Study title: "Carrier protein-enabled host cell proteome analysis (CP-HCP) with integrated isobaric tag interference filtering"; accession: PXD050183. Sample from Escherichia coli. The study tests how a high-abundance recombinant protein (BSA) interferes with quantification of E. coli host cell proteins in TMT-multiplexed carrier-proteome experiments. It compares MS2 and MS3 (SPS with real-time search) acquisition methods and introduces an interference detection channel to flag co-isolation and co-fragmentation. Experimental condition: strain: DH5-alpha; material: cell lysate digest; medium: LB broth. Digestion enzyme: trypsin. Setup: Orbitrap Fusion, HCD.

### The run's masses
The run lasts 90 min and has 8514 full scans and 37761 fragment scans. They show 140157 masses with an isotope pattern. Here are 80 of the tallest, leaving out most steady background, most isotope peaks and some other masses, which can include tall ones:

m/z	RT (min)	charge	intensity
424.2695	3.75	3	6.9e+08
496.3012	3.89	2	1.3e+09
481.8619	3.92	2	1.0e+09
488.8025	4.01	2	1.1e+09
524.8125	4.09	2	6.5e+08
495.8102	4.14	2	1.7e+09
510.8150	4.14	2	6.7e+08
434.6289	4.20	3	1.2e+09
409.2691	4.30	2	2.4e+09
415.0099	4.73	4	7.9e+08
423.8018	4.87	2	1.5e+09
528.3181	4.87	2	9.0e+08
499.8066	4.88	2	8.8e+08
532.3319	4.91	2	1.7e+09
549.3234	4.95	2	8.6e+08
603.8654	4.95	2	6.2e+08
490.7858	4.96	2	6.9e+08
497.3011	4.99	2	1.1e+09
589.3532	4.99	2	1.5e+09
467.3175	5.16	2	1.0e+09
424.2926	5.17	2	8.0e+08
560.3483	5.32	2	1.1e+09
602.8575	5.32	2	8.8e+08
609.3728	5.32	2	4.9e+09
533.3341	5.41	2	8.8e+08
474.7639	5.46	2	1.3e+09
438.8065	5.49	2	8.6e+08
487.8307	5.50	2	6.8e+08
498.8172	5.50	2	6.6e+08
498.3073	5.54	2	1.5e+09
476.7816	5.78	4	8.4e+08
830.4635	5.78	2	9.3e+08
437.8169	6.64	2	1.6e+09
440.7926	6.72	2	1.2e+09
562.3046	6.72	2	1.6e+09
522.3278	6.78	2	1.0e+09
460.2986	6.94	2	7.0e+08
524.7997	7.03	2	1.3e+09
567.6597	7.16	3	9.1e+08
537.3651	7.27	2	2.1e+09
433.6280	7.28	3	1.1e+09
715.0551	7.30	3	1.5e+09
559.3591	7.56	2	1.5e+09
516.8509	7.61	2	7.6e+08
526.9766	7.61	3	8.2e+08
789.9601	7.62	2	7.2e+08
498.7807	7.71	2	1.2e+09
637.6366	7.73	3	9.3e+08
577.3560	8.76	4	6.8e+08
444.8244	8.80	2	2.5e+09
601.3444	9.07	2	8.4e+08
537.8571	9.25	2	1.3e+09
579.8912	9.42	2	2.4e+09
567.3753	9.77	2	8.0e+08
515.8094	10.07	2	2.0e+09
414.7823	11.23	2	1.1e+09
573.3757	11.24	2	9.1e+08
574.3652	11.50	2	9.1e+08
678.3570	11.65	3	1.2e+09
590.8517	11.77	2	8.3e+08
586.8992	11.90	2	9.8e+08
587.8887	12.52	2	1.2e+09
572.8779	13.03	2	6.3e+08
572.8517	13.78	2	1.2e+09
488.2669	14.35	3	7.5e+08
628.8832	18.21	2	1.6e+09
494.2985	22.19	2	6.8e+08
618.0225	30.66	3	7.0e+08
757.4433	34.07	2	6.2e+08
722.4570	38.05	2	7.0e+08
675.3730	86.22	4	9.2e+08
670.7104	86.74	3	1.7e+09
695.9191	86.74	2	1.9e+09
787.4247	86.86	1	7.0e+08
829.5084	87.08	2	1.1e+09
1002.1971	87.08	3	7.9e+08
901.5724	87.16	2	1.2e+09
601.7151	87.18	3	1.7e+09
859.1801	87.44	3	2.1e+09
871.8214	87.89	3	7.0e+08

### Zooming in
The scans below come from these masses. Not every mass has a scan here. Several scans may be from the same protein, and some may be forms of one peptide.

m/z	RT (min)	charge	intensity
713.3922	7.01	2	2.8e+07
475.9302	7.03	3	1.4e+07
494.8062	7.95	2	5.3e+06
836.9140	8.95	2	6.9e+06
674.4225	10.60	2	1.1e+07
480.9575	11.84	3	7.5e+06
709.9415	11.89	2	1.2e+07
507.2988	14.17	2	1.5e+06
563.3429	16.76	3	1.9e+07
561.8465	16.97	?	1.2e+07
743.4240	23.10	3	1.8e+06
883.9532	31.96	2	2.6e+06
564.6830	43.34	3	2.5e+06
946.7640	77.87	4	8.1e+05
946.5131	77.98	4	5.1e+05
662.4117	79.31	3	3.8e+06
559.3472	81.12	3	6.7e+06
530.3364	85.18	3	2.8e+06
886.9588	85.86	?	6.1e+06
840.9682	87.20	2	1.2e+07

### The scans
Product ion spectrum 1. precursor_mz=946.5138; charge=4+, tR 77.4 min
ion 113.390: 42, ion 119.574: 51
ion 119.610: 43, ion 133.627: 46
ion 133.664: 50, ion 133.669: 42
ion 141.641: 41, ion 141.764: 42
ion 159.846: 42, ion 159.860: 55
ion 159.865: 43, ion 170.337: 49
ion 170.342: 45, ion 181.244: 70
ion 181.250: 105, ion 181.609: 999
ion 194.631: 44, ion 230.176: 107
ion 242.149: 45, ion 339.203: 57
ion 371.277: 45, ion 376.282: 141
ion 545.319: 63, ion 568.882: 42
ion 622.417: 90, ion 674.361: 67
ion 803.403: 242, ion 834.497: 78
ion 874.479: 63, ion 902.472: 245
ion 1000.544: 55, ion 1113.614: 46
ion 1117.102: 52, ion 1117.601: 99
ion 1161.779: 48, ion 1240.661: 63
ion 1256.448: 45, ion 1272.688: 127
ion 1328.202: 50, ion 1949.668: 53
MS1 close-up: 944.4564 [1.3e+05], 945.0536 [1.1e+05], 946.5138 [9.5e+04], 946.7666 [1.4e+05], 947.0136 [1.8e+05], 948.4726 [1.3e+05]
Candidate: (+229.16)-ESVEEVPLQPVNPHSANRPPVVSDAAPDFVK(+229.16), 0.90
From: Probable pyruvate-flavodoxin oxidoreductase (ydbK, P52647)
Peaks accounted for: 376.282 y1; 622.417 y3; 834.497 y5; 1117.102 y19 2+; 545.319 b3; 674.361 b4; 803.403 b5; 902.472 b6; 1240.661 b9; 874.479 a6; 339.203 int(PLQ); 1117.601 y19 2+ iso1

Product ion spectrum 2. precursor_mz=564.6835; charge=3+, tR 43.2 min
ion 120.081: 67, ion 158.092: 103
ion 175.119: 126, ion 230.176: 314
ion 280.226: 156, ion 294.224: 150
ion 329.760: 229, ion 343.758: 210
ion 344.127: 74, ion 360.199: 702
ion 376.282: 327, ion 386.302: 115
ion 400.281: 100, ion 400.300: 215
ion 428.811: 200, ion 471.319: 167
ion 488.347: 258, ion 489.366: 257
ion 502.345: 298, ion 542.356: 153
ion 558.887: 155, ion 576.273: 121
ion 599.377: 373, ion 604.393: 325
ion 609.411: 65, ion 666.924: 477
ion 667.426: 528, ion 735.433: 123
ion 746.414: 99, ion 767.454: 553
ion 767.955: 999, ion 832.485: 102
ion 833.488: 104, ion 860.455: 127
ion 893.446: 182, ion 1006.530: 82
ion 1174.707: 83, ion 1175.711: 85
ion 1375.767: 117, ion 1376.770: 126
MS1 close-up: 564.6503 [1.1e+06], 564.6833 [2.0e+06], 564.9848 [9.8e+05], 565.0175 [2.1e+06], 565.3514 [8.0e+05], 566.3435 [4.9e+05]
Candidate: (+229.16)-K(+229.16)VLGFITDAGGR, 0.99
From: Phosphoenolpyruvate-protein phosphotransferase (ptsI, P08839)
Peaks accounted for: 175.119 y1; 360.199 y4; 576.273 y6; 893.446 y9; 1006.530 y10; 294.224 b1 2+; 343.758 b2 2+; 400.300 b3 2+; 428.811 b4 2+; 502.345 b5 2+; 558.887 b6 2+; 609.411 b7 2+; 666.924 b8 2+; 158.092 y1-NH3; 120.081 imm. F; 667.426 b8 2+ iso1

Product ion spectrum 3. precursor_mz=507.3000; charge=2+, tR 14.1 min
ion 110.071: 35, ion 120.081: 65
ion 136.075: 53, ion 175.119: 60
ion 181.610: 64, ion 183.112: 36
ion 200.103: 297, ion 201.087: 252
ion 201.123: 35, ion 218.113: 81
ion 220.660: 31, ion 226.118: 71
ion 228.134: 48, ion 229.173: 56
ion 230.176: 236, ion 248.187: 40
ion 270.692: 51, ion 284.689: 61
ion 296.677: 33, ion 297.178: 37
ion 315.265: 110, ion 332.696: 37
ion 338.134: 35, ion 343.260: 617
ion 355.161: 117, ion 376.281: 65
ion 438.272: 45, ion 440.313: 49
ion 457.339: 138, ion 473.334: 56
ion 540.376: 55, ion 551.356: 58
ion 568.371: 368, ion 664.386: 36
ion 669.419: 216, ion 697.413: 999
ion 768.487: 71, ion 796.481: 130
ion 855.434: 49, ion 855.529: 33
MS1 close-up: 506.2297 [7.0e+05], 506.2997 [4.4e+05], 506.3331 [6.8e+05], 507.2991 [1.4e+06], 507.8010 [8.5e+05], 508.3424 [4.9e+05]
Candidate: (+229.16)-LPQEVQA, 0.95
From: Probable pyruvate-flavodoxin oxidoreductase (ydbK, P52647)
Peaks accounted for: 218.113 y2; 343.260 b1; 440.313 b2; 568.371 b3; 697.413 b4; 796.481 b5; 200.103 y2-H2O; 201.087 y2-NH3; 315.265 a1; 540.376 a3; 669.419 a4; 768.487 a5; 226.118 int(PQ); 228.134 int(VQ)

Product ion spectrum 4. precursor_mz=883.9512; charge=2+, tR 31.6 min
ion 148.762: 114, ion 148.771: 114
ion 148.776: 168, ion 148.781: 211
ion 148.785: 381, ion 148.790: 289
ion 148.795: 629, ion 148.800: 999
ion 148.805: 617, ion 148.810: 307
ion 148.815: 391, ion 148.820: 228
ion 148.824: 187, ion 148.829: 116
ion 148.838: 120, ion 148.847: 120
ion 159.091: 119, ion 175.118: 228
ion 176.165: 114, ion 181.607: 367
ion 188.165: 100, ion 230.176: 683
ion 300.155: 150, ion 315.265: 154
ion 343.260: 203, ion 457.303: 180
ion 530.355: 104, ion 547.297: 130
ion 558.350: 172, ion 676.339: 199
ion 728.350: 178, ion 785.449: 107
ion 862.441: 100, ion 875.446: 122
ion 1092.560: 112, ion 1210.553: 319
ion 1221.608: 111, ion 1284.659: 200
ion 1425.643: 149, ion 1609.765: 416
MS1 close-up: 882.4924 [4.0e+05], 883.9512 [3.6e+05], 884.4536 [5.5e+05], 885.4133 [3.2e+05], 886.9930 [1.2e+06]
Candidate: (+229.16)-LNTPYSADEVWSR, 0.80 or anything else, 0.20
From: Probable pyruvate-flavodoxin oxidoreductase (ydbK, P52647), if the peptide is right
Peaks accounted for: 175.118 y1; 547.297 y4; 676.339 y5; 343.260 b1; 457.303 b2; 558.350 b3; 315.265 a1; 530.355 a3; 875.446 p-NH3 2+; 159.091 imm. W

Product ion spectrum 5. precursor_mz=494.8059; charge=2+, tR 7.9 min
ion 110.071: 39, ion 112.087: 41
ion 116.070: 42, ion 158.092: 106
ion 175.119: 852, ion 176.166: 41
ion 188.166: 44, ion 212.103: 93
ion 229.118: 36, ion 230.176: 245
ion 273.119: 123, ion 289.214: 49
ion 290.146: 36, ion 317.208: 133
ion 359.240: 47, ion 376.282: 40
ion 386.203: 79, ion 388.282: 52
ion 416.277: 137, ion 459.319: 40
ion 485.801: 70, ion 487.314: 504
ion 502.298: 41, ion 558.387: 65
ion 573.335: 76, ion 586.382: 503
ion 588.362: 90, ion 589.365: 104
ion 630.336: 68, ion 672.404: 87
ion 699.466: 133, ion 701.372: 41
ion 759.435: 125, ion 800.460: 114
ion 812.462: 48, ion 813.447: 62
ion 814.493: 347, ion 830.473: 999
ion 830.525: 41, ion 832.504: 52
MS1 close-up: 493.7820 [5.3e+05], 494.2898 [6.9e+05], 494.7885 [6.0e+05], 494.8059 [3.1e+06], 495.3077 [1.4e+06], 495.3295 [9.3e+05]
Candidate: (+229.16)-SVAVLDR, 0.95
From: Probable pyruvate-flavodoxin oxidoreductase (ydbK, P52647)
Peaks accounted for: 175.119 y1; 290.146 y2; 502.298 y4; 573.335 y5; 672.404 y6; 317.208 b1; 416.277 b2; 487.314 b3; 586.382 b4; 699.466 b5; 814.493 b6; 158.092 y1-NH3; 273.119 y2-NH3; 386.203 y3-NH3; 289.214 a1; 388.282 a2; 459.319 a3; 558.387 a4; 485.801 p-H2O 2+; 229.118 int(LD); 112.087 imm. R-NH3

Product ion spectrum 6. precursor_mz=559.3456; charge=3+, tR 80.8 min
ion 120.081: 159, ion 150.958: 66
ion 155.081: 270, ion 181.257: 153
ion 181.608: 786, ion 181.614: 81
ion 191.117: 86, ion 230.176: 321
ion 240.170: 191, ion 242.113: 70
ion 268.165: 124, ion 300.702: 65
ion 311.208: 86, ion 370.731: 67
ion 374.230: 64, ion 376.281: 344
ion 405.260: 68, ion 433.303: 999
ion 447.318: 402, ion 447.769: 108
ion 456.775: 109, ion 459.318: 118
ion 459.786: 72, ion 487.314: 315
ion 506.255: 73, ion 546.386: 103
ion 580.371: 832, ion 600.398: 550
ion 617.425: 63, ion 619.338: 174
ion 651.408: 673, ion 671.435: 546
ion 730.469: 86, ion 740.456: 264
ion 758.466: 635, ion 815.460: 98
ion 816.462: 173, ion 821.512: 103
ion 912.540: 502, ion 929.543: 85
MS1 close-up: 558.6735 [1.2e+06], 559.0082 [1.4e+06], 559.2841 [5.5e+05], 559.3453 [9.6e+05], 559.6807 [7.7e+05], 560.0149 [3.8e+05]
Candidate: (+229.16)-SGILASPGIAFGK(+229.16), 0.99
From: Phosphoenolpyruvate-protein phosphotransferase (ptsI, P08839)
Peaks accounted for: 376.281 y1; 433.303 y2; 580.371 y3; 651.408 y4; 821.512 y6; 459.786 y7 2+; 374.230 b2; 487.314 b3; 600.398 b4; 671.435 b5; 758.466 b6; 912.540 b8; 740.456 b6-H2O; 459.318 a3; 730.469 a6; 155.081 int(PG); 242.113 int(SPG); 120.081 imm. F

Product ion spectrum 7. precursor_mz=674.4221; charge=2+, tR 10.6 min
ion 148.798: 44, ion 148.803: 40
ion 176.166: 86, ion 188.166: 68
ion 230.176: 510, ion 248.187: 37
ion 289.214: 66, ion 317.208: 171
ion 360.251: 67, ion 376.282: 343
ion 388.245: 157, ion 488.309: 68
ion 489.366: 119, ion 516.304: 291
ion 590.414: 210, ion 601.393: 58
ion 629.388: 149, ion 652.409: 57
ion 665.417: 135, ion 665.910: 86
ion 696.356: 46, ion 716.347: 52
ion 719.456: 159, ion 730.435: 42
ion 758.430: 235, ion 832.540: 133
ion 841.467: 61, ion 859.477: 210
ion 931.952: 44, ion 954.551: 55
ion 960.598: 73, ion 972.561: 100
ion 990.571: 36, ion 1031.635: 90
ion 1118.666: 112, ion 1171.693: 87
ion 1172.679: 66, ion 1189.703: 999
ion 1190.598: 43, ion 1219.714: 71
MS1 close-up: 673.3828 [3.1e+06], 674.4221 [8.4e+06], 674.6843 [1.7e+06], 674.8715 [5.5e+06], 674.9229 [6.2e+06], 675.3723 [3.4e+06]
Candidate: (+229.16)-SAQLETIK(+229.16), 0.99
From: Phosphoenolpyruvate-protein phosphotransferase (ptsI, P08839)
Peaks accounted for: 376.282 y1; 489.366 y2; 590.414 y3; 719.456 y4; 832.540 y5; 960.598 y6; 1031.635 y7; 317.208 b1; 388.245 b2; 516.304 b3; 629.388 b4; 758.430 b5; 859.477 b6; 972.561 b7; 841.467 b6-H2O; 954.551 b7-H2O; 289.214 a1; 360.251 a2; 488.309 a3; 601.393 a4; 730.435 a5; 665.417 p-H2O 2+; 665.910 p-NH3 2+

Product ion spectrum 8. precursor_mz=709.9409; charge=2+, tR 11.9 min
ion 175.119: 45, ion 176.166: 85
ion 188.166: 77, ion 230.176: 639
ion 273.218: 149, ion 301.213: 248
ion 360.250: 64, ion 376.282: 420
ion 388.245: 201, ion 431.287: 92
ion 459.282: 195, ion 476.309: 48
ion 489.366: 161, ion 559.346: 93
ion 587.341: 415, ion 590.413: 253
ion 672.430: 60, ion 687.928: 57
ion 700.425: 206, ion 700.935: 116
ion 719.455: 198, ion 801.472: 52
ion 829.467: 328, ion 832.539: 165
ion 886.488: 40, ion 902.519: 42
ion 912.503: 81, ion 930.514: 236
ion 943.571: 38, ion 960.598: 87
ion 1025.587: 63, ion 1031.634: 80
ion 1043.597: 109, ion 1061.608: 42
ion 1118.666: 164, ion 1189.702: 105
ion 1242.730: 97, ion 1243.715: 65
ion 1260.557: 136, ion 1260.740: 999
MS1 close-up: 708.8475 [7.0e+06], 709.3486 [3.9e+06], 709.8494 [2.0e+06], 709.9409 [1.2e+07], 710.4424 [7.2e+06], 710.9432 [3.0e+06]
Against scan 7, the neutral mass is about 71.04 Da heavier. The peaks in common include scan 7's y1, y2, y3, y4, y5, y6 and y7. Moved by the same mass: that scan's b1 to 388.245 (b2 here), b2 to 459.282 (b3 here), b3 to 587.341 (b4 here), b4 to 700.425 (b5 here), b5 to 829.467 (b6 here).
Candidate: (+229.16)-ASAQLETIK(+229.16), 0.99
From: Phosphoenolpyruvate-protein phosphotransferase (ptsI, P08839)
Peaks accounted for: 376.282 y1; 489.366 y2; 590.413 y3; 719.455 y4; 832.539 y5; 960.598 y6; 1031.634 y7; 1118.666 y8; 301.213 b1; 388.245 b2; 459.282 b3; 587.341 b4; 700.425 b5; 829.467 b6; 930.514 b7; 1043.597 b8; 943.571 y6-NH3; 912.503 b7-H2O; 1025.587 b8-H2O; 273.218 a1; 360.250 a2; 431.287 a3; 559.346 a4; 672.430 a5; 801.472 a6; 902.519 a7; 700.935 p-H2O 2+

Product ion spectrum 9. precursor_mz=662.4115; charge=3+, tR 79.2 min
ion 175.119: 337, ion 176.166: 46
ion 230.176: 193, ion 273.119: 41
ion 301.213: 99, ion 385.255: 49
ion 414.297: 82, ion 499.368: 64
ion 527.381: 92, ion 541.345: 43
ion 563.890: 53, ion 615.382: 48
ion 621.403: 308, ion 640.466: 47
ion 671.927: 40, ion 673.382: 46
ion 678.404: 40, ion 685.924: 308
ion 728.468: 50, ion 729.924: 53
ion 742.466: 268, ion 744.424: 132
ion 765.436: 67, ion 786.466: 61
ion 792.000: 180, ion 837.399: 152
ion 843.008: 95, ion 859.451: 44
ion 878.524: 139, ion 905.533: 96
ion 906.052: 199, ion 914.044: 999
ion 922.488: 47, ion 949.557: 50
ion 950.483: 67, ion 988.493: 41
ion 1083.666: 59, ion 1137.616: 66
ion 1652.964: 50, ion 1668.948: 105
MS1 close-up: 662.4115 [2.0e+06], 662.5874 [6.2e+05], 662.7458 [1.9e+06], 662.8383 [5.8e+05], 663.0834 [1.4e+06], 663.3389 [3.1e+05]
Candidate: (+229.16)-ALLLK(+229.16)EDEIVIDR, 0.99
From: Phosphoenolpyruvate-protein phosphotransferase (ptsI, P08839)
Peaks accounted for: 175.119 y1; 615.382 y5; 744.424 y6; 859.451 y7; 988.493 y8; 673.382 y9 2+; 729.924 y10 2+; 786.466 y11 2+; 843.008 y12 2+; 301.213 b1; 414.297 b2; 527.381 b3; 640.466 b4; 499.368 b5 2+; 563.890 b6 2+; 621.403 b7 2+; 685.924 b8 2+; 742.466 b9 2+; 792.000 b10 2+; 906.052 b12 2+; 273.119 y2-NH3

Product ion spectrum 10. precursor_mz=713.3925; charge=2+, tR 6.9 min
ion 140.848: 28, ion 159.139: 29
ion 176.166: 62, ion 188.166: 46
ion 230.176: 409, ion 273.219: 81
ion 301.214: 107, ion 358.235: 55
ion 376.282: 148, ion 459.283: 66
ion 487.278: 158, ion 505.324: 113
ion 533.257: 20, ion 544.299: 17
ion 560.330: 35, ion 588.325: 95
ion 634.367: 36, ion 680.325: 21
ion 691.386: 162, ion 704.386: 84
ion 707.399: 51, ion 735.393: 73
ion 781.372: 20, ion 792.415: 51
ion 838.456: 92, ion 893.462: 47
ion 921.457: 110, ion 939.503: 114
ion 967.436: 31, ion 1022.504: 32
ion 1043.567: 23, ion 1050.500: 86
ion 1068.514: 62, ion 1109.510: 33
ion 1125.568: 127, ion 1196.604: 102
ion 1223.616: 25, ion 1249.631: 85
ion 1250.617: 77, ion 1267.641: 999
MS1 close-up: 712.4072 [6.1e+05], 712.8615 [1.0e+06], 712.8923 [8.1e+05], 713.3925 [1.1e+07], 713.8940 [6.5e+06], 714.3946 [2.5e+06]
Candidate: (+229.16)-AGETFGEEK(+229.16), 0.99
From: Phosphoenolpyruvate-protein phosphotransferase (ptsI, P08839)
Peaks accounted for: 376.282 y1; 505.324 y2; 634.367 y3; 691.386 y4; 838.456 y5; 939.503 y6; 1125.568 y8; 301.214 b1; 358.235 b2; 487.278 b3; 588.325 b4; 735.393 b5; 792.415 b6; 921.457 b7; 1050.500 b8; 273.219 a1; 459.283 a3; 560.330 a4; 707.399 a5; 893.462 a7; 1022.504 a8; 704.386 p-H2O 2+

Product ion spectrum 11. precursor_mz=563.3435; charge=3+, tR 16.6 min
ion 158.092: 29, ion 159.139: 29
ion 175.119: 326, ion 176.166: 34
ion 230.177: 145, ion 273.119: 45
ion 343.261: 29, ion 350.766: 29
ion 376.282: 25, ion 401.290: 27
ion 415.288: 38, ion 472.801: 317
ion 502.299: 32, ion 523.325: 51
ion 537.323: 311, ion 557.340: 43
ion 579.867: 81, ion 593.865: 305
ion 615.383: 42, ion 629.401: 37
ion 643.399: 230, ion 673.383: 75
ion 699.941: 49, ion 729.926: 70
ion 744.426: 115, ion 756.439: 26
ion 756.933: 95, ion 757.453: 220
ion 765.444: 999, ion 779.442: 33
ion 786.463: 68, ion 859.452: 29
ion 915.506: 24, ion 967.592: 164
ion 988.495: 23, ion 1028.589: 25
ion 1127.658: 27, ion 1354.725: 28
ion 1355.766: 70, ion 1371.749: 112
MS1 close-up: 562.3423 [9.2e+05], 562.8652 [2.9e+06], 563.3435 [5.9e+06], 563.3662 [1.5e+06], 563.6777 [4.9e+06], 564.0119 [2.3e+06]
Against scan 9, the neutral mass is about 297.20 Da lighter. The peaks in common include that scan's y1, y5, y6, y7, y8 and y9 2+. Shifted by that mass, divided by the ion's charge: that scan's b4 to 343.261 (b1 here), b5 2+ to 350.766 (b2 2+ here), b6 2+ to 415.288 (b3 2+ here), b7 2+ to 472.801 (b4 2+ here), b8 2+ to 537.323 (b5 2+ here).
Candidate: (+229.16)-LK(+229.16)EDEIVIDR, 0.99
From: Phosphoenolpyruvate-protein phosphotransferase (ptsI, P08839)
Peaks accounted for: 175.119 y1; 502.299 y4; 615.383 y5; 744.426 y6; 859.452 y7; 988.495 y8; 673.383 y9 2+; 343.261 b1; 350.766 b2 2+; 415.288 b3 2+; 472.801 b4 2+; 537.323 b5 2+; 593.865 b6 2+; 643.399 b7 2+; 699.941 b8 2+; 757.453 b9 2+; 158.092 y1-NH3; 273.119 y2-NH3; 557.340 p-H2O 3+

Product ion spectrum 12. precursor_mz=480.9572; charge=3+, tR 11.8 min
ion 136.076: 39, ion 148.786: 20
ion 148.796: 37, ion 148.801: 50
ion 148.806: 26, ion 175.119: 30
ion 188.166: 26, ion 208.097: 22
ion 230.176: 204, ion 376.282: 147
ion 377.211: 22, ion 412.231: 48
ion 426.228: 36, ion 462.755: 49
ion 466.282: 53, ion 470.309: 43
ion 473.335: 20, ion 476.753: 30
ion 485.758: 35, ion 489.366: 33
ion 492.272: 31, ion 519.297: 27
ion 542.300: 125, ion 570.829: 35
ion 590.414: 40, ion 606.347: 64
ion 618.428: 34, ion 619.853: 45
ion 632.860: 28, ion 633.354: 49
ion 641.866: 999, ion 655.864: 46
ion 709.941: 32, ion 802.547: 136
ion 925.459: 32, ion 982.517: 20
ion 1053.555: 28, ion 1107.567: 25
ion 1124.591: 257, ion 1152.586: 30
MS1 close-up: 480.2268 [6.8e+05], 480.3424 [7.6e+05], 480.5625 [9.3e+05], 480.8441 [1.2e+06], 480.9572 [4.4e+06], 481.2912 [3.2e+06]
Candidate: (+229.16)-ASAQLETIK(+229.16) plus a sodium ion in place of a proton (+21.982 Da), site not determined, 0.40 or anything else, 0.60
From: Phosphoenolpyruvate-protein phosphotransferase (ptsI, P08839), if the peptide is right
Peaks accounted for: 376.282 y1; 489.366 y2; 590.414 y3; 570.829 y8 2+

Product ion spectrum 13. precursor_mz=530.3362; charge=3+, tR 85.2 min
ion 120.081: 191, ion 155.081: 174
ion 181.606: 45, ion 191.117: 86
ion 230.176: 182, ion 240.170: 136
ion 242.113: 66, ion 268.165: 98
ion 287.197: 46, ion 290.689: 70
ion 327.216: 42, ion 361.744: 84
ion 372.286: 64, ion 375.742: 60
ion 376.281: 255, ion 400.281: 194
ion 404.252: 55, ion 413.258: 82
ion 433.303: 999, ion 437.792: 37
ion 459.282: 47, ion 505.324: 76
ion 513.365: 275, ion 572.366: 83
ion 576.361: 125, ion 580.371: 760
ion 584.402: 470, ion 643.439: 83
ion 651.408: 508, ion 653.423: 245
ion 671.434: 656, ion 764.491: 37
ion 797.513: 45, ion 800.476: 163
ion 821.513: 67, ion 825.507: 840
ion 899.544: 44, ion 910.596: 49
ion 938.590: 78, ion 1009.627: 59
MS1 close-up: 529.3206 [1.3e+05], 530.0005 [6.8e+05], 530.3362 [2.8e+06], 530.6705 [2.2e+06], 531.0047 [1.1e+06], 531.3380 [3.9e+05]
Compared with scan 6, the neutral mass is about 87.03 Da lighter. Shared peaks include scan 6's y1, y2, y3, y4 and y6. Moved by the same mass: scan 6's b2 to 287.197 (b1 here), b3 to 400.281 (b2 here), b4 to 513.365 (b3 here), b5 to 584.402 (b4 here), b6 to 671.434 (b5 here).
Candidate: (+229.16)-GILASPGIAFGK(+229.16), 0.99
From: Phosphoenolpyruvate-protein phosphotransferase (ptsI, P08839)
Peaks accounted for: 376.281 y1; 433.303 y2; 580.371 y3; 290.689 y3 2+; 651.408 y4; 764.491 y5; 821.513 y6; 287.197 b1; 400.281 b2; 513.365 b3; 584.402 b4; 671.434 b5; 825.507 b7; 938.590 b8; 1009.627 b9; 653.423 b5-H2O; 372.286 a2; 643.439 a5; 797.513 a7; 910.596 a8; 155.081 int(PG); 120.081 imm. F

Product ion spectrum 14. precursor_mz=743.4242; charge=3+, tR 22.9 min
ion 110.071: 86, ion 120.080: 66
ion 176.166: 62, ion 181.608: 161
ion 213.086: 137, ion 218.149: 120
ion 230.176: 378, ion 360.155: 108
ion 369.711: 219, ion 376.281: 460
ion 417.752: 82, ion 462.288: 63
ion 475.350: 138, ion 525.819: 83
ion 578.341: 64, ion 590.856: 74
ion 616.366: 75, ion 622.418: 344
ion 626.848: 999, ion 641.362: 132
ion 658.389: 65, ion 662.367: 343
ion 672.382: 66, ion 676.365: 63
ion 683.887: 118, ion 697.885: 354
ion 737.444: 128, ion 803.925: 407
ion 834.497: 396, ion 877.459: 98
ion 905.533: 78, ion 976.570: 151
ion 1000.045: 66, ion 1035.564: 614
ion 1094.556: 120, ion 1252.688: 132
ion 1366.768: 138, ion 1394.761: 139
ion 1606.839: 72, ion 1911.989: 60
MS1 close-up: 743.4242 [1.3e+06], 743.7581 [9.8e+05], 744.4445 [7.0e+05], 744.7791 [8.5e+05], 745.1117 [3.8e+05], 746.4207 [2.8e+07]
Against scan 1, this peptide measures about 1554.78 Da lighter. Recurring here: that scan's y1, y3 and y5.
Candidate: (+229.16)-SANRPPVVSDAAPDFVK(+229.16), 0.99
From: Probable pyruvate-flavodoxin oxidoreductase (ydbK, P52647)
Peaks accounted for: 376.281 y1; 475.350 y2; 622.418 y3; 737.444 y4; 834.497 y5; 417.752 y5 2+; 905.533 y6; 976.570 y7; 658.389 b4; 525.819 b8 2+; 1252.688 b10; 626.848 b10 2+; 662.367 b11 2+; 1394.761 b12; 697.885 b12 2+; 1606.839 b14; 803.925 b14 2+; 877.459 b15 2+; 641.362 b4-NH3; 369.711 b5-NH3 2+; 1366.768 a12; 213.086 int(PD); 360.155 int(PDF); 120.080 imm. F

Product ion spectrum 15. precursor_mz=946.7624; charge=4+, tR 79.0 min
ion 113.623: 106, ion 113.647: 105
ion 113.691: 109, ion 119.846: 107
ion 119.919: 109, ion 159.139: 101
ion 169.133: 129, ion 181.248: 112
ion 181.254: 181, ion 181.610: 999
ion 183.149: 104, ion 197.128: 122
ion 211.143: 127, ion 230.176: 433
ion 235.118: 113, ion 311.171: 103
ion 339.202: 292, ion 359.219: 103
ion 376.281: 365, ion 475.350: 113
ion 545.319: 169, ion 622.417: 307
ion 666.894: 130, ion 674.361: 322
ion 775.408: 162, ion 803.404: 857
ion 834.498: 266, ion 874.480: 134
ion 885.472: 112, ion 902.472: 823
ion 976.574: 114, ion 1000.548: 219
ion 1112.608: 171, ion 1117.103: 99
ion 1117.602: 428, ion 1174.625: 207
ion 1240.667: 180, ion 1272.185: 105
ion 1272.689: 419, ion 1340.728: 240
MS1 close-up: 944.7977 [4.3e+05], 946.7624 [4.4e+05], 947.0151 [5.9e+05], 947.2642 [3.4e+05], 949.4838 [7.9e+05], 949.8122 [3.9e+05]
Relative to scan 1, this peptide measures about 0.99 Da heavier. The peaks in common include scan 1's b3, b4, b5, b6, b9, y1, y3 and y5. Moved by the same mass, divided by the ion's charge: that scan's y19 2+ to 1117.602.
Candidate: (+229.16)-ESVEEVPLQPVNPHSAN(+0.98)RPPVVSDAAPDFVK(+229.16), 0.80 or anything else, 0.20
From: Probable pyruvate-flavodoxin oxidoreductase (ydbK, P52647), if the peptide is right
Peaks accounted for: 376.281 y1; 475.350 y2; 622.417 y3; 834.498 y5; 976.574 y7; 1000.548 y17 2+; 1117.602 y19 2+; 1174.625 y20 2+; 1272.689 y22 2+; 359.219 b1; 545.319 b3; 674.361 b4; 803.404 b5; 902.472 b6; 1112.608 b8; 1240.667 b9; 775.408 a5; 874.480 a6

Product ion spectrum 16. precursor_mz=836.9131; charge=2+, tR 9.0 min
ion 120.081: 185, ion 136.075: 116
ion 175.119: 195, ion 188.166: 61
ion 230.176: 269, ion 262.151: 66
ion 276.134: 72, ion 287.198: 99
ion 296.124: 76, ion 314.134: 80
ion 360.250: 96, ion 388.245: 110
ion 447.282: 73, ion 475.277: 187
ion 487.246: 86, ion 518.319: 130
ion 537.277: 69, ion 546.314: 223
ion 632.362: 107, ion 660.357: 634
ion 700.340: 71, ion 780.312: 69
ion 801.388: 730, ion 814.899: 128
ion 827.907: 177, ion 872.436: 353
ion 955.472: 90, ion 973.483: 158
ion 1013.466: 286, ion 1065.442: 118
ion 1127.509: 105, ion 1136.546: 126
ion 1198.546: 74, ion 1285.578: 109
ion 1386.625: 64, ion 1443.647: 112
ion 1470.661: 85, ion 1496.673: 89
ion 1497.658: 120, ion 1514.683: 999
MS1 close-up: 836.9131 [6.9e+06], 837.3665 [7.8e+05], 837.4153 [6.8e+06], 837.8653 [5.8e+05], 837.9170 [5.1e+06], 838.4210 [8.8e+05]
Candidate: (+229.16)-GTSANPDTYFQSR, 0.99
From: Probable pyruvate-flavodoxin oxidoreductase (ydbK, P52647)
Peaks accounted for: 175.119 y1; 262.151 y2; 537.277 y4; 700.340 y5; 801.388 y6; 1013.466 y8; 1127.509 y9; 1198.546 y10; 1285.578 y11; 1386.625 y12; 660.357 b5; 872.436 b7; 973.483 b8; 1136.546 b9; 955.472 b8-H2O; 827.907 p-H2O 2+; 276.134 int(FQ); 296.124 int(PDT-H2O); 314.134 int(PDT); 120.081 imm. F; 136.075 imm. Y

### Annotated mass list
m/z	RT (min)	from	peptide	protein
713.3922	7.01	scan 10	(+229.16)-AGETFGEEK(+229.16)	ptsI
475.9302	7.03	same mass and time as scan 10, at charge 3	(+229.16)-AGETFGEEK(+229.16)	ptsI
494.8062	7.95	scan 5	(+229.16)-SVAVLDR	ydbK
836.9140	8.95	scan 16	(+229.16)-GTSANPDTYFQSR	ydbK
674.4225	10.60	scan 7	(+229.16)-SAQLETIK(+229.16)	ptsI
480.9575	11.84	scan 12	(+229.16)-ASAQLETIK(+229.16) + a sodium ion in place of a proton (+21.982 Da) (site open) (only a guess)	ptsI, if the peptide is right
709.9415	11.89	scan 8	(+229.16)-ASAQLETIK(+229.16)	ptsI
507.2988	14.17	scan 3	(+229.16)-LPQEVQA	ydbK
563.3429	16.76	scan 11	(+229.16)-LK(+229.16)EDEIVIDR	ptsI
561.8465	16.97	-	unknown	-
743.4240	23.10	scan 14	(+229.16)-SANRPPVVSDAAPDFVK(+229.16)	ydbK
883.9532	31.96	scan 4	(+229.16)-LNTPYSADEVWSR (uncertain)	ydbK, if the peptide is right
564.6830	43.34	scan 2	(+229.16)-K(+229.16)VLGFITDAGGR	ptsI
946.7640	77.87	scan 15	(+229.16)-ESVEEVPLQPVNPHSAN(+0.98)RPPVVSDAAPDFVK(+229.16) (uncertain)	ydbK, if the peptide is right
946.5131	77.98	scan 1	(+229.16)-ESVEEVPLQPVNPHSANRPPVVSDAAPDFVK(+229.16)	ydbK
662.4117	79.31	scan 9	(+229.16)-ALLLK(+229.16)EDEIVIDR	ptsI
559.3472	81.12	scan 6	(+229.16)-SGILASPGIAFGK(+229.16)	ptsI
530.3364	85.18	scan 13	(+229.16)-GILASPGIAFGK(+229.16)	ptsI
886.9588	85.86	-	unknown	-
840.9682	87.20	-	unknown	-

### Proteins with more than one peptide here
- Scans 1, 3, 5, 14 and 16: 5 peptides of Probable pyruvate-flavodoxin oxidoreductase (ydbK, P52647). These scans cover residues 213-225, 319-325, 525-531 and 610-640 of its 1174 residues. Scans 4 and 15 may belong here too.
- Scans 2, 6, 7, 8, 9, 10, 11 and 13: 8 peptides of Phosphoenolpyruvate-protein phosphotransferase (ptsI, P08839). These scans cover residues 3-28, 50-58, 61-69 and 175-186 of its 575 residues. Scan 12 may belong here too.